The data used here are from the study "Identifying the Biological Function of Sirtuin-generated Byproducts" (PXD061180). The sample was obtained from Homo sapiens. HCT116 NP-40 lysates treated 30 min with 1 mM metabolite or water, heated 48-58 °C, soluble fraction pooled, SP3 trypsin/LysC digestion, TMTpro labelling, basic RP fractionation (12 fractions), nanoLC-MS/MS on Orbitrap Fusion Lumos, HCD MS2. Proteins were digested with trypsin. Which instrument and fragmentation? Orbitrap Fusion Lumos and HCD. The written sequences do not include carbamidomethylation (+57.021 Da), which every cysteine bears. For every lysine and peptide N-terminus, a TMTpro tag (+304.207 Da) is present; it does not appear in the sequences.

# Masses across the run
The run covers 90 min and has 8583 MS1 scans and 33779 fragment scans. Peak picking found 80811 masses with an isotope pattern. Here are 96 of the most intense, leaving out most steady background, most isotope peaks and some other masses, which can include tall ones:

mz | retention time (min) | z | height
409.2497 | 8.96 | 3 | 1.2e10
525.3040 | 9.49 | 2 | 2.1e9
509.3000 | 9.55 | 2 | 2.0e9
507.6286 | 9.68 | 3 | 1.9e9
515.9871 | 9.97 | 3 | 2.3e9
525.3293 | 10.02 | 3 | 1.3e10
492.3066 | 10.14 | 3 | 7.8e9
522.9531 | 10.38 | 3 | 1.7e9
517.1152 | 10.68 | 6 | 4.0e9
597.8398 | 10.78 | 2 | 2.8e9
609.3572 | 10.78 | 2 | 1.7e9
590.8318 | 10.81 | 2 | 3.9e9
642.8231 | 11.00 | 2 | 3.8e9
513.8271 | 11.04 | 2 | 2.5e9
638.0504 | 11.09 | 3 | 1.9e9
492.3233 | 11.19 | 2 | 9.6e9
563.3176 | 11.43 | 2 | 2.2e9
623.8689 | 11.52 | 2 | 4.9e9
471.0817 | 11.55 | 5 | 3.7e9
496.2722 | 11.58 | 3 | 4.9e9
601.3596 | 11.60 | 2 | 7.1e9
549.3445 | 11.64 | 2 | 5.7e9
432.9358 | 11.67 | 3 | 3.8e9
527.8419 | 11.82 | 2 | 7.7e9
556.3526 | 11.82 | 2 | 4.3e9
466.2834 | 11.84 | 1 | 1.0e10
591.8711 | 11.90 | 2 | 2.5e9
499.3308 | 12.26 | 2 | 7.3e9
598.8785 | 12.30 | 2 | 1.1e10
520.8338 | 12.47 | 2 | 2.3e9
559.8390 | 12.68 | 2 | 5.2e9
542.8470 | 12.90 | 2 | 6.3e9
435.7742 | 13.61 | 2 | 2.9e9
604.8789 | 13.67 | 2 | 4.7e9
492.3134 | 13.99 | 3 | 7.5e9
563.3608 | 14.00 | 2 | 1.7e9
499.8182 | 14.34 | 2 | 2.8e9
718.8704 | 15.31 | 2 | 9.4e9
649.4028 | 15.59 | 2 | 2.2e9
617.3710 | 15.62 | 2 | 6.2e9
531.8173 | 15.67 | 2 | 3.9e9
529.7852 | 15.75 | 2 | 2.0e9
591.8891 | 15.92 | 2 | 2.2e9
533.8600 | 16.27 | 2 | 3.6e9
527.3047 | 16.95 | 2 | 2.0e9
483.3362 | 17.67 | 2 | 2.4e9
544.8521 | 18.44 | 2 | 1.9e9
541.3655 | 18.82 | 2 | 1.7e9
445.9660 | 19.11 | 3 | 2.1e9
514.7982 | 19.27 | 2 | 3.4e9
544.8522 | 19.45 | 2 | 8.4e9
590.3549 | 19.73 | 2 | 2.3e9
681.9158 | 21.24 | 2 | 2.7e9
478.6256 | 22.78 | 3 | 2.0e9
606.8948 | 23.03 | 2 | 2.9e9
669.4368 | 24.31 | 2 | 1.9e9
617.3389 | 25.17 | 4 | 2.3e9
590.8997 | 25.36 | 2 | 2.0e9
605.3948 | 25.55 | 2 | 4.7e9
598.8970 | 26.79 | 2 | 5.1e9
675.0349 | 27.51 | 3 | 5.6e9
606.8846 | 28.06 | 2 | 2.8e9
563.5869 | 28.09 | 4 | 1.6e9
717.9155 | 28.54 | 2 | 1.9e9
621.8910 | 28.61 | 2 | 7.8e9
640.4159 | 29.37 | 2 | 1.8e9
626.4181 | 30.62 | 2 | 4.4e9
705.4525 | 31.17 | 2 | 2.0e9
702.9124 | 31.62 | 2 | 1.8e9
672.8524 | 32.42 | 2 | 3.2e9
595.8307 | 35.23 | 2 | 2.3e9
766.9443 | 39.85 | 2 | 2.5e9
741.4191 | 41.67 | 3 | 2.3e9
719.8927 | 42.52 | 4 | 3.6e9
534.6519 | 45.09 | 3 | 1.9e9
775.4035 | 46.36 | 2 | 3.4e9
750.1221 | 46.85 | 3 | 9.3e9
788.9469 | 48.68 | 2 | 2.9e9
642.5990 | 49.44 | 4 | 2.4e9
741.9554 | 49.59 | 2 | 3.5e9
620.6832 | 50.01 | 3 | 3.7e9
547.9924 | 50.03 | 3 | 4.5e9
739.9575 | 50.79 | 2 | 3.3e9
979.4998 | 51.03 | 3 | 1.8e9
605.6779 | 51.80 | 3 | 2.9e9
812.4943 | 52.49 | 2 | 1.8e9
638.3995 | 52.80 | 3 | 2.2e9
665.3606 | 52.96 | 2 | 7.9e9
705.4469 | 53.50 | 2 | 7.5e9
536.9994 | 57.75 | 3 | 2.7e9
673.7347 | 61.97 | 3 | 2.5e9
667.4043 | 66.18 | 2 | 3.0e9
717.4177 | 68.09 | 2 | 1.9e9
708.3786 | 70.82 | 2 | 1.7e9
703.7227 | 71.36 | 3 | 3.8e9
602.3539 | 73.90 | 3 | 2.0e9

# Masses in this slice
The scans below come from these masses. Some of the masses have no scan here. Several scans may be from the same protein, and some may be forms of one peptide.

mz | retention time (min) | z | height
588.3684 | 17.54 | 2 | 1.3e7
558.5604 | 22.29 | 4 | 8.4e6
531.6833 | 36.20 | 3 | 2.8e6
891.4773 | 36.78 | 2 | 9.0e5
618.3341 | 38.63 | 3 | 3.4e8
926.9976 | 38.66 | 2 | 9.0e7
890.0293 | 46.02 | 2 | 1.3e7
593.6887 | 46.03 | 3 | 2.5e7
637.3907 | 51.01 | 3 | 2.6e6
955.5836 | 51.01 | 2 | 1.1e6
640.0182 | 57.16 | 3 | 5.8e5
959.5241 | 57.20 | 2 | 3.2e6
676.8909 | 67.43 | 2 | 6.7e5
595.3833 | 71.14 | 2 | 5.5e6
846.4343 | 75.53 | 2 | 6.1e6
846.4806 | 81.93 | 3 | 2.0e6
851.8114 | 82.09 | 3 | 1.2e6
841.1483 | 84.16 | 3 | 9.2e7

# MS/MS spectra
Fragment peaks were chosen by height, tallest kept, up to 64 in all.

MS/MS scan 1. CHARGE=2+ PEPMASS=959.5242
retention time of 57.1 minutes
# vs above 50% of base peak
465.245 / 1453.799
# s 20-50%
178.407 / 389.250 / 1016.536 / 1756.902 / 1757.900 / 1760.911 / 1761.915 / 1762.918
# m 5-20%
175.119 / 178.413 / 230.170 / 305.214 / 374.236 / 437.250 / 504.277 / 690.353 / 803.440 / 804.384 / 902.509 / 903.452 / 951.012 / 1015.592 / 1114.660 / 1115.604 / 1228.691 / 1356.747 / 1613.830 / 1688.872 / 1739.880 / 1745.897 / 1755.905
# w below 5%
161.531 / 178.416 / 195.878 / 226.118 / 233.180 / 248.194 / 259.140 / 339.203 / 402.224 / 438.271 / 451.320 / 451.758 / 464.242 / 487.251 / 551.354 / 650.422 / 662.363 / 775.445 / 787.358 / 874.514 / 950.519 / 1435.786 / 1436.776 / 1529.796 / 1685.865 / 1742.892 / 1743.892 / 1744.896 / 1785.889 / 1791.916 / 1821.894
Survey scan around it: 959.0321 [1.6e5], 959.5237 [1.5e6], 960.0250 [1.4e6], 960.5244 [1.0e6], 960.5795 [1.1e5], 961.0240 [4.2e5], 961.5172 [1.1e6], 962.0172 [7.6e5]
Possible sequences:
1) CPQLVLVNGEDLTR | very strong
Annotation:
mz,ion
175.119,y1 +R
389.250,y3 +LT
504.277,y4 +D
804.384,y7 +NGE
903.452,y8 +V
1016.536,y9 +L
1115.604,y10 +V
1356.747,y12 +QL
1453.799,y13 +P
465.245,b1 +C
690.353,b3 +PQ
803.440,b4 +L
902.509,b5 +V
1015.592,b6 +L
1114.660,b7 +V
1529.796,b11
259.140,y2-NH3
487.251,y4-NH3
787.358,y7-NH3
1435.786,y13-H2O
1436.776,y13-NH3
437.250,a1
662.363,a3
775.445,a4
874.514,a5
950.519,p-H2O²⁺
951.012,p-NH3²⁺
226.118,int PQ
339.203,int PQL
438.271,int PQLV
551.354,int PQLVL
650.422,int PQLVLV
305.214,cleaved tag

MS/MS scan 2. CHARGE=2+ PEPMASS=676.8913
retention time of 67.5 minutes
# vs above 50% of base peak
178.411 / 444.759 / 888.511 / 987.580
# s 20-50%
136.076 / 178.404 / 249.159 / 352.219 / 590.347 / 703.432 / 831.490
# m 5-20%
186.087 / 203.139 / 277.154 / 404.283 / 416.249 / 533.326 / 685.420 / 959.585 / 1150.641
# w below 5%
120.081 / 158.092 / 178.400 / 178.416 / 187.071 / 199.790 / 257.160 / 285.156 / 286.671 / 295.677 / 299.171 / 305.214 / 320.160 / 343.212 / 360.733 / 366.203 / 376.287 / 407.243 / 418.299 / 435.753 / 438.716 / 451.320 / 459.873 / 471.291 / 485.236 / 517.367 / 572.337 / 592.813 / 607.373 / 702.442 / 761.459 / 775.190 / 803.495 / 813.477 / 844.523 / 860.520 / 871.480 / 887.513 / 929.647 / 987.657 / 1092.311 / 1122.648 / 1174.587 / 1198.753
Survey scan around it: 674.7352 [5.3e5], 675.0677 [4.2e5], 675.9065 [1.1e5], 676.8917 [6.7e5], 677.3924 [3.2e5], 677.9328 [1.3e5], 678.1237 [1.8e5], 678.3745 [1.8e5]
Possible sequences:
1) VEGLQGVYIA | very strong
Annotation:
mz,ion
203.139,y2 +IA
366.203,y3 +Y
404.283,b1 +V
533.326,b2 +E
590.347,b3 +G
703.432,b4 +L
831.490,b5 +Q
888.511,b6 +G
987.580,b7 +V
1150.641,b8 +Y
572.337,b3-H2O
685.420,b4-H2O
813.477,b5-H2O
871.480,b6-NH3
376.287,a1
803.495,a5
860.520,a6
959.585,a7
1122.648,a8
158.092,int QG-CO
186.087,int QG
187.071,int EG
249.159,int YI-CO
277.154,int YI
285.156,int QGV
299.171,int GLQ
320.160,int GVY
136.076,imm(Y)
305.214,cleaved tag

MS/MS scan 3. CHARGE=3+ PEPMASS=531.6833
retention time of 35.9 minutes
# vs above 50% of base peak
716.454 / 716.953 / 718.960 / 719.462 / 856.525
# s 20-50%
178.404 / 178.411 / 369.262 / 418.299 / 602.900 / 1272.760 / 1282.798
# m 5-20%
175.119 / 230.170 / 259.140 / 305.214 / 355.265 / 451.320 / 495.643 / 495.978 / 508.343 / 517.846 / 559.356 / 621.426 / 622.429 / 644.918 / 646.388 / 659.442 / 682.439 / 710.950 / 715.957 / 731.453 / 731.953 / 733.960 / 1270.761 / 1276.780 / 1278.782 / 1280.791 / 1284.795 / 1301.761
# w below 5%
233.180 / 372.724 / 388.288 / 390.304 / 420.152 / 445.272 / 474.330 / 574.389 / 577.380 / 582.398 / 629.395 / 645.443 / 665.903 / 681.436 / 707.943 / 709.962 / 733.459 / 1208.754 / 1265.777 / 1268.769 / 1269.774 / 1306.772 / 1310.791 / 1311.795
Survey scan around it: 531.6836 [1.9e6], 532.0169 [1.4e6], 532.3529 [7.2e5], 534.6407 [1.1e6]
Possible sequences:
1) KPLSLGITR | very strong
Annotation:
mz,ion
175.119,y1 +R
559.356,y5
646.388,y6 +S
856.525,y8 +PL
369.262,b1²⁺ +K
474.330,b3²⁺ +PL
517.846,b4²⁺ +S
574.389,b5²⁺ +L
602.900,b6²⁺ +G
659.442,b7²⁺ +I
709.962,b8²⁺ +T
259.140,y2-NH3
305.214,cleaved tag

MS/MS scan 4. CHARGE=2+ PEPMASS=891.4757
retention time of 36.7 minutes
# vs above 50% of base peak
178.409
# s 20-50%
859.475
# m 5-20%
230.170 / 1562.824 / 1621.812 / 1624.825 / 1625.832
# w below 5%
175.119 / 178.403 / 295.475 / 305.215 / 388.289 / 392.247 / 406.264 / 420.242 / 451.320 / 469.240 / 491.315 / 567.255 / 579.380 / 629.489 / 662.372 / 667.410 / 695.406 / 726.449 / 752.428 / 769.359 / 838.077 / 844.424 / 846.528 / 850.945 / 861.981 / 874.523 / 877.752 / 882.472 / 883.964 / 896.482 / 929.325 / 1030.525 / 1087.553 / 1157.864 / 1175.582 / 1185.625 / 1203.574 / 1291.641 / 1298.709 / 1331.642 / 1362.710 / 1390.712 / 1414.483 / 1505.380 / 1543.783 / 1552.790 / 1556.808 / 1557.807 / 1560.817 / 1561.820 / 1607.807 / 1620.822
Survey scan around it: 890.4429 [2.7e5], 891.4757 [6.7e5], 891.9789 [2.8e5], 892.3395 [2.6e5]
Possible sequences:
1) SVGFGGSCFQK | strong
Annotation:
mz,ion
451.320,y1 +K
579.380,y2 +Q
726.449,y3 +F
1030.525,y6 +GSC
1087.553,y7 +G
1291.641,y9 +GF
1390.712,y10 +V
392.247,b1 +S
491.315,b2 +V
695.406,b4 +GF
752.428,b5 +G
896.482,b7 +GS
1203.574,b9 +CF
1331.642,b10 +Q
667.410,a4
1175.582,a9
882.472,p-H2O²⁺
305.215,cleaved tag

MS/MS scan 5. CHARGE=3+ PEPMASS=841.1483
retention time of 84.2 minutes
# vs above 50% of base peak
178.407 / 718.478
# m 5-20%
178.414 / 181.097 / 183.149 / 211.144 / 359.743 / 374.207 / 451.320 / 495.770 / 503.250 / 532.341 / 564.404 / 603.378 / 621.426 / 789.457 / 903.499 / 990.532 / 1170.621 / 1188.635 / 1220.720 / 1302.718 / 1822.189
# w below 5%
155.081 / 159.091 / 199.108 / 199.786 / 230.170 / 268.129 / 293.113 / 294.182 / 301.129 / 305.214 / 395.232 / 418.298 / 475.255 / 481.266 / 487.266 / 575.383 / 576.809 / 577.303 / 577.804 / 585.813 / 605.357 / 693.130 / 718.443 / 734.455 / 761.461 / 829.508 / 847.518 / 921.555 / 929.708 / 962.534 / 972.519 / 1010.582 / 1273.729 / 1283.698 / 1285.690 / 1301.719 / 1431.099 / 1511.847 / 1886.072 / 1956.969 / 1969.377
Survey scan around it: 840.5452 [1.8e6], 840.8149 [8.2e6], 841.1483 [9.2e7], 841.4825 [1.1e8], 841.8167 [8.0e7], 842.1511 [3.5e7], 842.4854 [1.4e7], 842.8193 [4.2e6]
Possible sequences:
1) INAWNSPTLPIYEPGLK | very strong
Annotation:
mz,ion
451.320,y1 +K
564.404,y2 +L
621.426,y3 +G
718.478,y4 +P
359.743,y4²⁺
847.518,y5 +E
1010.582,y6 +Y
1220.720,y8 +PI
418.298,b1 +I
532.341,b2 +N
603.378,b3 +A
789.457,b4 +W
903.499,b5 +N
990.532,b6 +S
1188.635,b8 +PT
1301.719,b9 +L
1511.847,b11 +PI
829.508,y5-H2O
972.519,b6-H2O
1170.621,b8-H2O
1283.698,b9-H2O
575.383,a3
761.461,a4
962.534,a6
1273.729,a9
155.081,int PG
181.097,int PT-H2O
183.149,int LP-CO
199.108,int PT
211.144,int LP
293.113,int YE
301.129,int WN
374.207,int PIY
503.250,int PIYE
159.091,imm(W)
305.214,cleaved tag
1302.718,b9 M+1

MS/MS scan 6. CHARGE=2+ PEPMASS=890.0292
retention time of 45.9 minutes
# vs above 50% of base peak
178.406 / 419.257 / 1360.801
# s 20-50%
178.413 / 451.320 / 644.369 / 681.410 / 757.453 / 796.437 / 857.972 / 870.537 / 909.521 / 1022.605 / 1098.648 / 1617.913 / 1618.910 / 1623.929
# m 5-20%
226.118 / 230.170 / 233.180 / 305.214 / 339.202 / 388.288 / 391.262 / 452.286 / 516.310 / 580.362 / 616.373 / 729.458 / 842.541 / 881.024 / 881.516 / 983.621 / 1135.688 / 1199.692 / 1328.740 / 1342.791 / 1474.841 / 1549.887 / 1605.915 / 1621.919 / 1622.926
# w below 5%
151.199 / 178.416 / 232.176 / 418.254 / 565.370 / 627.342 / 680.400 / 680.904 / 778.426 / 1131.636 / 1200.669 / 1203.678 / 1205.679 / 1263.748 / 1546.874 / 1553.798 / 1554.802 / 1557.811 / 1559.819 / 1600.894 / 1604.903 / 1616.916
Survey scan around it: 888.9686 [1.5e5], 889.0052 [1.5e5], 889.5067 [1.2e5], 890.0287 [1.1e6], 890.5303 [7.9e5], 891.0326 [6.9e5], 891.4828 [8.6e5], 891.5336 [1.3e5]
Possible sequences:
1) NPQLIIDTEK | very strong
Annotation:
mz,ion
451.320,y1 +K
580.362,y2 +E
681.410,y3 +T
796.437,y4 +D
909.521,y5 +I
1022.605,y6 +I
1135.688,y7 +L
1263.748,y8 +Q
1360.801,y9 +P
680.904,y9²⁺
419.257,b1 +N
516.310,b2 +P
644.369,b3 +Q
757.453,b4 +L
870.537,b5 +I
983.621,b6 +I
1098.648,b7 +D
1199.692,b8 +T
1328.740,b9 +E
778.426,y4-H2O
1342.791,y9-H2O
627.342,b3-NH3
391.262,a1
616.373,a3
729.458,a4
842.541,a5
881.024,p-H2O²⁺
881.516,p-NH3²⁺
226.118,int PQ
339.202,int PQL
452.286,int PQLI
565.370,int PQLII
680.400,int PQLIID
305.214,cleaved tag

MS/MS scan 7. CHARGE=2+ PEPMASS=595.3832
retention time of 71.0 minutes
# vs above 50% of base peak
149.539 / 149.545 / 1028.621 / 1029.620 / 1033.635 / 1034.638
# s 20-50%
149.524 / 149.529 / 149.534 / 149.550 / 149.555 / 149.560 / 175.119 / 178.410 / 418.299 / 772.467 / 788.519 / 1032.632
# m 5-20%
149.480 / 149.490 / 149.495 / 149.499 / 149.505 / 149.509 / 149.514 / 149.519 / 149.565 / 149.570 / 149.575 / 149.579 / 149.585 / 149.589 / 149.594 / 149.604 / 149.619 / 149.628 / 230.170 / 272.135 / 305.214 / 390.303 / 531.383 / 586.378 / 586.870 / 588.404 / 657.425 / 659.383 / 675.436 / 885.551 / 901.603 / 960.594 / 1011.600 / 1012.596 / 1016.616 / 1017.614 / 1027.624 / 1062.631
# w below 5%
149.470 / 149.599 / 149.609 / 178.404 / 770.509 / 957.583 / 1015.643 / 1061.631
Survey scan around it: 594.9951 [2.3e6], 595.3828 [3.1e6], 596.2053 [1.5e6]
Possible sequences:
1) LLGSLLNR | very strong
Annotation:
mz,ion
175.119,y1 +R
659.383,y6
772.467,y7 +L
418.299,b1 +L
531.383,b2 +L
588.404,b3 +G
675.436,b4 +S
788.519,b5 +L
901.603,b6 +L
1015.643,b7 +N
272.135,y2-NH3
657.425,b4-H2O
770.509,b5-H2O
390.303,a1
586.378,p-H2O²⁺
586.870,p-NH3²⁺
305.214,cleaved tag

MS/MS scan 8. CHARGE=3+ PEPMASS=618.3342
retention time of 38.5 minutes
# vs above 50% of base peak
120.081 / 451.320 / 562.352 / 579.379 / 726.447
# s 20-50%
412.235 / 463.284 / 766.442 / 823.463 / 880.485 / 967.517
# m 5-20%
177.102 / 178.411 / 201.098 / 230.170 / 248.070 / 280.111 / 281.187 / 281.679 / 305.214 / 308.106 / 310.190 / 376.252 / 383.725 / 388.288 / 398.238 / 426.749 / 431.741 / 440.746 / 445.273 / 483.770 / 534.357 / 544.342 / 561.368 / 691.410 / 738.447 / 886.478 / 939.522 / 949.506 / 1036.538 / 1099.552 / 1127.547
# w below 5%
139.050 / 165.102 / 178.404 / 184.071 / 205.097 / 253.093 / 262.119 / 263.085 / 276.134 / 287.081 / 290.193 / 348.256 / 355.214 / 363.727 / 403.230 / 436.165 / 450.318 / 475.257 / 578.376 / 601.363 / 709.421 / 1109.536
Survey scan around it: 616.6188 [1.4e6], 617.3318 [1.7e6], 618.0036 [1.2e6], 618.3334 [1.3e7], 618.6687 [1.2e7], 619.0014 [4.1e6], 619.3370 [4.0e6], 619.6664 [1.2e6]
Relative to scan 4, this peptide measures about 71.04 Da heavier. The peaks in common include scan 4's y1, y2 and y3. Shifted by that mass: that scan's b1 to 463.284 (b2 here), b2 to 562.352 (b3 here), b4 to 766.442 (b5 here), b5 to 823.463 (b6 here), b7 to 967.517 (b8 here).
Possible sequences:
1) ASVGFGGSCFQK | very strong
Annotation:
mz,ion
451.320,y1 +K
579.379,y2 +Q
290.193,y2²⁺
726.447,y3 +F
363.727,y3²⁺
886.478,y4 +C
376.252,b1 +A
463.284,b2 +S
562.352,b3 +V
766.442,b5 +GF
823.463,b6 +G
880.485,b7 +G
967.517,b8 +S
1127.547,b9 +C
561.368,y2-H2O
281.679,y2-NH3²⁺
709.421,y3-NH3
355.214,y3-NH3²⁺
445.273,b2-H2O
544.342,b3-H2O
601.363,b4-H2O
949.506,b8-H2O
1109.536,b9-H2O
348.256,a1
534.357,a3
738.447,a5
939.522,a8
1099.552,a9
177.102,int GF-CO
205.097,int GF
248.070,int SC
262.119,int GFG
276.134,int FQ
280.111,int CF-CO
308.106,int CF
436.165,int CFQ
120.081,imm(F)
305.214,cleaved tag

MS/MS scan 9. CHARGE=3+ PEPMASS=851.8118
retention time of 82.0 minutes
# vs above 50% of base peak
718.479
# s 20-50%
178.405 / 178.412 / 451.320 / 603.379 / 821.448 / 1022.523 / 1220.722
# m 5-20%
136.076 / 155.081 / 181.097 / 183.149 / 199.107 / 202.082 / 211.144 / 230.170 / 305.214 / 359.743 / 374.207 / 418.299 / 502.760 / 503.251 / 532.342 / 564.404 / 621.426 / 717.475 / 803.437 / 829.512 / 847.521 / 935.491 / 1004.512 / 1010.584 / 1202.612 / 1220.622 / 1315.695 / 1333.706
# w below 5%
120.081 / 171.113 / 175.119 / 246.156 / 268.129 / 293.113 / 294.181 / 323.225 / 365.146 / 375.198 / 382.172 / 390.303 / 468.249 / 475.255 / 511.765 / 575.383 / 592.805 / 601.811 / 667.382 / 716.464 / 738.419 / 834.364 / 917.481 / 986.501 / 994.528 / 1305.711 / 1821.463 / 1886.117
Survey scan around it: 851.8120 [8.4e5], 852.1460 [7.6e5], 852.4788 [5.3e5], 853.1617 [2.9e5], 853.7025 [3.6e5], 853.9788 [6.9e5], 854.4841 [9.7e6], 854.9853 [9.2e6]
Compared with scan 5, this peptide measures about 31.99 Da heavier. Shared peaks include that scan's y1, y2, y3, y4, y4²⁺, y5, y6 and y8. Shifted by that mass: that scan's b4 to 821.448, b5 to 935.491, b6 to 1022.523, b8 to 1220.622, b9 to 1333.706.
Possible sequences:
1) INAW(+31.99)NSPTLPIYEPGLK | strong
Annotation:
mz,ion
451.320,y1 +K
564.404,y2 +L
621.426,y3 +G
718.479,y4 +P
359.743,y4²⁺
847.521,y5 +E
1010.584,y6 +Y
1220.722,y8 +PI
418.299,b1 +I
532.342,b2 +N
603.379,b3 +A
821.448,b4 +W(+31.99)
935.491,b5 +N
1022.523,b6 +S
1220.622,b8 +PT
1333.706,b9 +L
829.512,y5-H2O
803.437,b4-H2O
917.481,b5-H2O
1004.512,b6-H2O
1202.612,b8-H2O
1315.695,b9-H2O
390.303,a1
575.383,a3
994.528,a6
1305.711,a9
155.081,int PG
171.113,int GL
181.097,int PT-H2O
183.149,int LP-CO
199.107,int PT
202.082,int NS
211.144,int LP
293.113,int YE
374.207,int PIY
503.251,int PIYE
136.076,imm(Y)
305.214,cleaved tag

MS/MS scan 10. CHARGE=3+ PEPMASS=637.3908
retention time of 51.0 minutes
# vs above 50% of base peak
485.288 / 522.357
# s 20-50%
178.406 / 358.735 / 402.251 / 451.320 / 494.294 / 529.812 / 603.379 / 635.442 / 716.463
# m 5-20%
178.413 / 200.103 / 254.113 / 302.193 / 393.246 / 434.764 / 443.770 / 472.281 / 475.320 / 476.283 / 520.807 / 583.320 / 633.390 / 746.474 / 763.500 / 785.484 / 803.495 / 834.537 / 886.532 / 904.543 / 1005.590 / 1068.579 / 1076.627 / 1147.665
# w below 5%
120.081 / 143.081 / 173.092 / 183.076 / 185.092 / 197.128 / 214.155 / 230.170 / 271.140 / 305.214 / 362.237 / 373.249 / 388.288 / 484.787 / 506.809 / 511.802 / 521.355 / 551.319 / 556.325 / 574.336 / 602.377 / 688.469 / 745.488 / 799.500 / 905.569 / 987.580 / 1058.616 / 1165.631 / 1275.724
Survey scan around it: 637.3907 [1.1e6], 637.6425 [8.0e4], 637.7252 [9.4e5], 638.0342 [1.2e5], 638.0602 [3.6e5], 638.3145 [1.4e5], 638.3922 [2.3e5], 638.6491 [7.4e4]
Possible sequences:
1) GLQISTTAAQIAK | very strong
Annotation:
mz,ion
451.320,y1 +K
522.357,y2 +A
635.442,y3 +I
763.500,y4 +Q
834.537,y5 +A
905.569,y6 +A
362.237,b1 +G
475.320,b2 +L
603.379,b3 +Q
716.463,b4 +I
803.495,b5 +S
904.543,b6 +T
1005.590,b7 +T
1076.627,b8 +A
1147.665,b9 +A
1275.724,b10 +Q
745.488,y4-H2O
746.474,y4-NH3
785.484,b5-H2O
886.532,b6-H2O
987.580,b7-H2O
1058.616,b8-H2O
688.469,a4
143.081,int AA
173.092,int TA
200.103,int AQ
271.140,int AAQ
305.214,cleaved tag

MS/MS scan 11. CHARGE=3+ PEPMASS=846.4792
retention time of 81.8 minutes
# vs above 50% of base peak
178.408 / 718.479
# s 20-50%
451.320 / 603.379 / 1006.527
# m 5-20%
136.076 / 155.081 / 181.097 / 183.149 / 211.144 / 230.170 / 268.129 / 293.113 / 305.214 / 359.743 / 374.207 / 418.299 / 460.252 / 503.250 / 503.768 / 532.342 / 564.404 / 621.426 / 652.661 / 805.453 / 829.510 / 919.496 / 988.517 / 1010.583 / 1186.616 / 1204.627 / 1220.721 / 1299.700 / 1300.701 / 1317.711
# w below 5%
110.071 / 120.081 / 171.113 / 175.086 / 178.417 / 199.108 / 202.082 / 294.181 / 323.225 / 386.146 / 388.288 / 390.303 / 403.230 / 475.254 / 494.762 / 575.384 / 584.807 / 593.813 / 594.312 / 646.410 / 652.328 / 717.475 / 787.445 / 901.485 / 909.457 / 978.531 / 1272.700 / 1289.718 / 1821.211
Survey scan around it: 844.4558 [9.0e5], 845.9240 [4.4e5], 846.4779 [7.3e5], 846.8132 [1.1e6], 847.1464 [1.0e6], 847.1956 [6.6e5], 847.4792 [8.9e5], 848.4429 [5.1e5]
Relative to scan 5, the neutral mass is about 15.99 Da heavier. Recurring here: scan 5's b3, y1, y2, y3, y4, y4²⁺, y6 and y8. Shifted by that mass: scan 5's b4 to 805.453, b5 to 919.496, b6 to 1006.527, b8 to 1204.627, b9 to 1317.711.
Possible sequences:
1) INAW(+15.99)NSPTLPIYEPGLK | strong
Annotation:
mz,ion
451.320,y1 +K
564.404,y2 +L
621.426,y3 +G
718.479,y4 +P
359.743,y4²⁺
1010.583,y6 +YE
1220.721,y8 +PI
418.299,b1 +I
532.342,b2 +N
603.379,b3 +A
805.453,b4 +W(+15.99)
919.496,b5 +N
1006.527,b6 +S
1204.627,b8 +PT
1317.711,b9 +L
829.510,y5-H2O
787.445,b4-H2O
901.485,b5-H2O
988.517,b6-H2O
1186.616,b8-H2O
1299.700,b9-H2O
390.303,a1
575.384,a3
978.531,a6
1289.718,a9
155.081,int PG
171.113,int GL
181.097,int PT-H2O
183.149,int LP-CO
199.108,int PT
202.082,int NS
211.144,int LP
293.113,int YE
374.207,int PIY
503.250,int PIYE
136.076,imm(Y)
305.214,cleaved tag
1300.701,b9-H2O M+1

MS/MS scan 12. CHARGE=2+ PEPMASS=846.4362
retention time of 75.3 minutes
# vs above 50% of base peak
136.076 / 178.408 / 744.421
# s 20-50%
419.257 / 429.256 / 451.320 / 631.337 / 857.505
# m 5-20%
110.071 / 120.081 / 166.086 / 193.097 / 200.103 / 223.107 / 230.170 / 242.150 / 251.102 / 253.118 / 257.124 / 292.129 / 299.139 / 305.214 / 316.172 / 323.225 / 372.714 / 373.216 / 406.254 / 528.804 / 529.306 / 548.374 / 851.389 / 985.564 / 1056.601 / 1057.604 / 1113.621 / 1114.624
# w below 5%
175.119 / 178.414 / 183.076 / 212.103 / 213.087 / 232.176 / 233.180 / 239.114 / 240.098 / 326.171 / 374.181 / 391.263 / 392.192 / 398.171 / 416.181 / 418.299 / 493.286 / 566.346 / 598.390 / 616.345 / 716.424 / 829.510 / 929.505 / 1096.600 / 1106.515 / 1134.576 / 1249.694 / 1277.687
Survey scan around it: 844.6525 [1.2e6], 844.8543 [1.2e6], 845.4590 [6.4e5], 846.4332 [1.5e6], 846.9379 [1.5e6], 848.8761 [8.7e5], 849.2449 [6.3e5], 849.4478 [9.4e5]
Possible sequences:
1) NPDLIQAGYYSF | very strong
Annotation:
mz,ion
166.086,y1 +F
253.118,y2 +S
416.181,y3 +Y
419.257,b1 +N
631.337,b3 +PD
744.421,b4 +L
857.505,b5 +I
985.564,b6 +Q
1056.601,b7 +A
1113.621,b8 +G
398.171,y3-H2O
1096.600,b8-NH3
391.263,a1
716.424,a4
829.510,a5
200.103,int QA
213.087,int PD
223.107,int YS-CO
242.150,int IQ
251.102,int YS
257.124,int QAG
292.129,int AGY
326.171,int PDL
120.081,imm(F)
136.076,imm(Y)
305.214,cleaved tag
1057.604,b7 M+1
1114.624,b8 M+1

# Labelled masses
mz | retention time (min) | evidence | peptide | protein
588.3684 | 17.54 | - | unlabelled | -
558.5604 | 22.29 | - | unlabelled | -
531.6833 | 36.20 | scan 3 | KPLSLGITR | NLRP2
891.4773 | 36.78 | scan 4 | SVGFGGSCFQK | UGDH
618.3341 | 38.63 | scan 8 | ASVGFGGSCFQK | UGDH
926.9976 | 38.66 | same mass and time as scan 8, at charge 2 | ASVGFGGSCFQK | UGDH
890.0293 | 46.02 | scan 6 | NPQLIIDTEK | NLRP2
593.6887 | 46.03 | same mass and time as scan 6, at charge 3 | NPQLIIDTEK | NLRP2
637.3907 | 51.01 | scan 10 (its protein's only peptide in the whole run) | GLQISTTAAQIAK | APC (rests on one peptide)
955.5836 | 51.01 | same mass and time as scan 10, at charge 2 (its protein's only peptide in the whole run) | GLQISTTAAQIAK | APC (rests on one peptide)
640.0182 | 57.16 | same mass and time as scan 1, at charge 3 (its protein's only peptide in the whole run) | CPQLVLVNGEDLTR | POLI (rests on one peptide)
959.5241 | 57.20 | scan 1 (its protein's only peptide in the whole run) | CPQLVLVNGEDLTR | POLI (rests on one peptide)
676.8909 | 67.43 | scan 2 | VEGLQGVYIA | SORL1
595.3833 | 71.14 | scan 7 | LLGSLLNR | NLRP2
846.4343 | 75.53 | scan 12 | NPDLIQAGYYSF | NLRP2
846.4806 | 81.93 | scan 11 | INAW(+15.99)NSPTLPIYEPGLK | UGDH
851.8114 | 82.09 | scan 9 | INAW(+31.99)NSPTLPIYEPGLK | UGDH
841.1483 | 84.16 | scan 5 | INAWNSPTLPIYEPGLK | UGDH

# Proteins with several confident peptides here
- Scans 3, 6, 7 and 12: 4 peptides of NACHT, LRR and PYD domains-containing protein 2 (NLRP2, Q9NX02). These scans cover residues 104-112, 317-324, 547-558 and 1038-1047 of its 1062 residues.
- Scans 4, 5, 8, 9 and 11: 3 peptides of UDP-glucose 6-dehydrogenase (UGDH, O60701). These scans cover residues 42-58 and 268-279 of its 494 residues.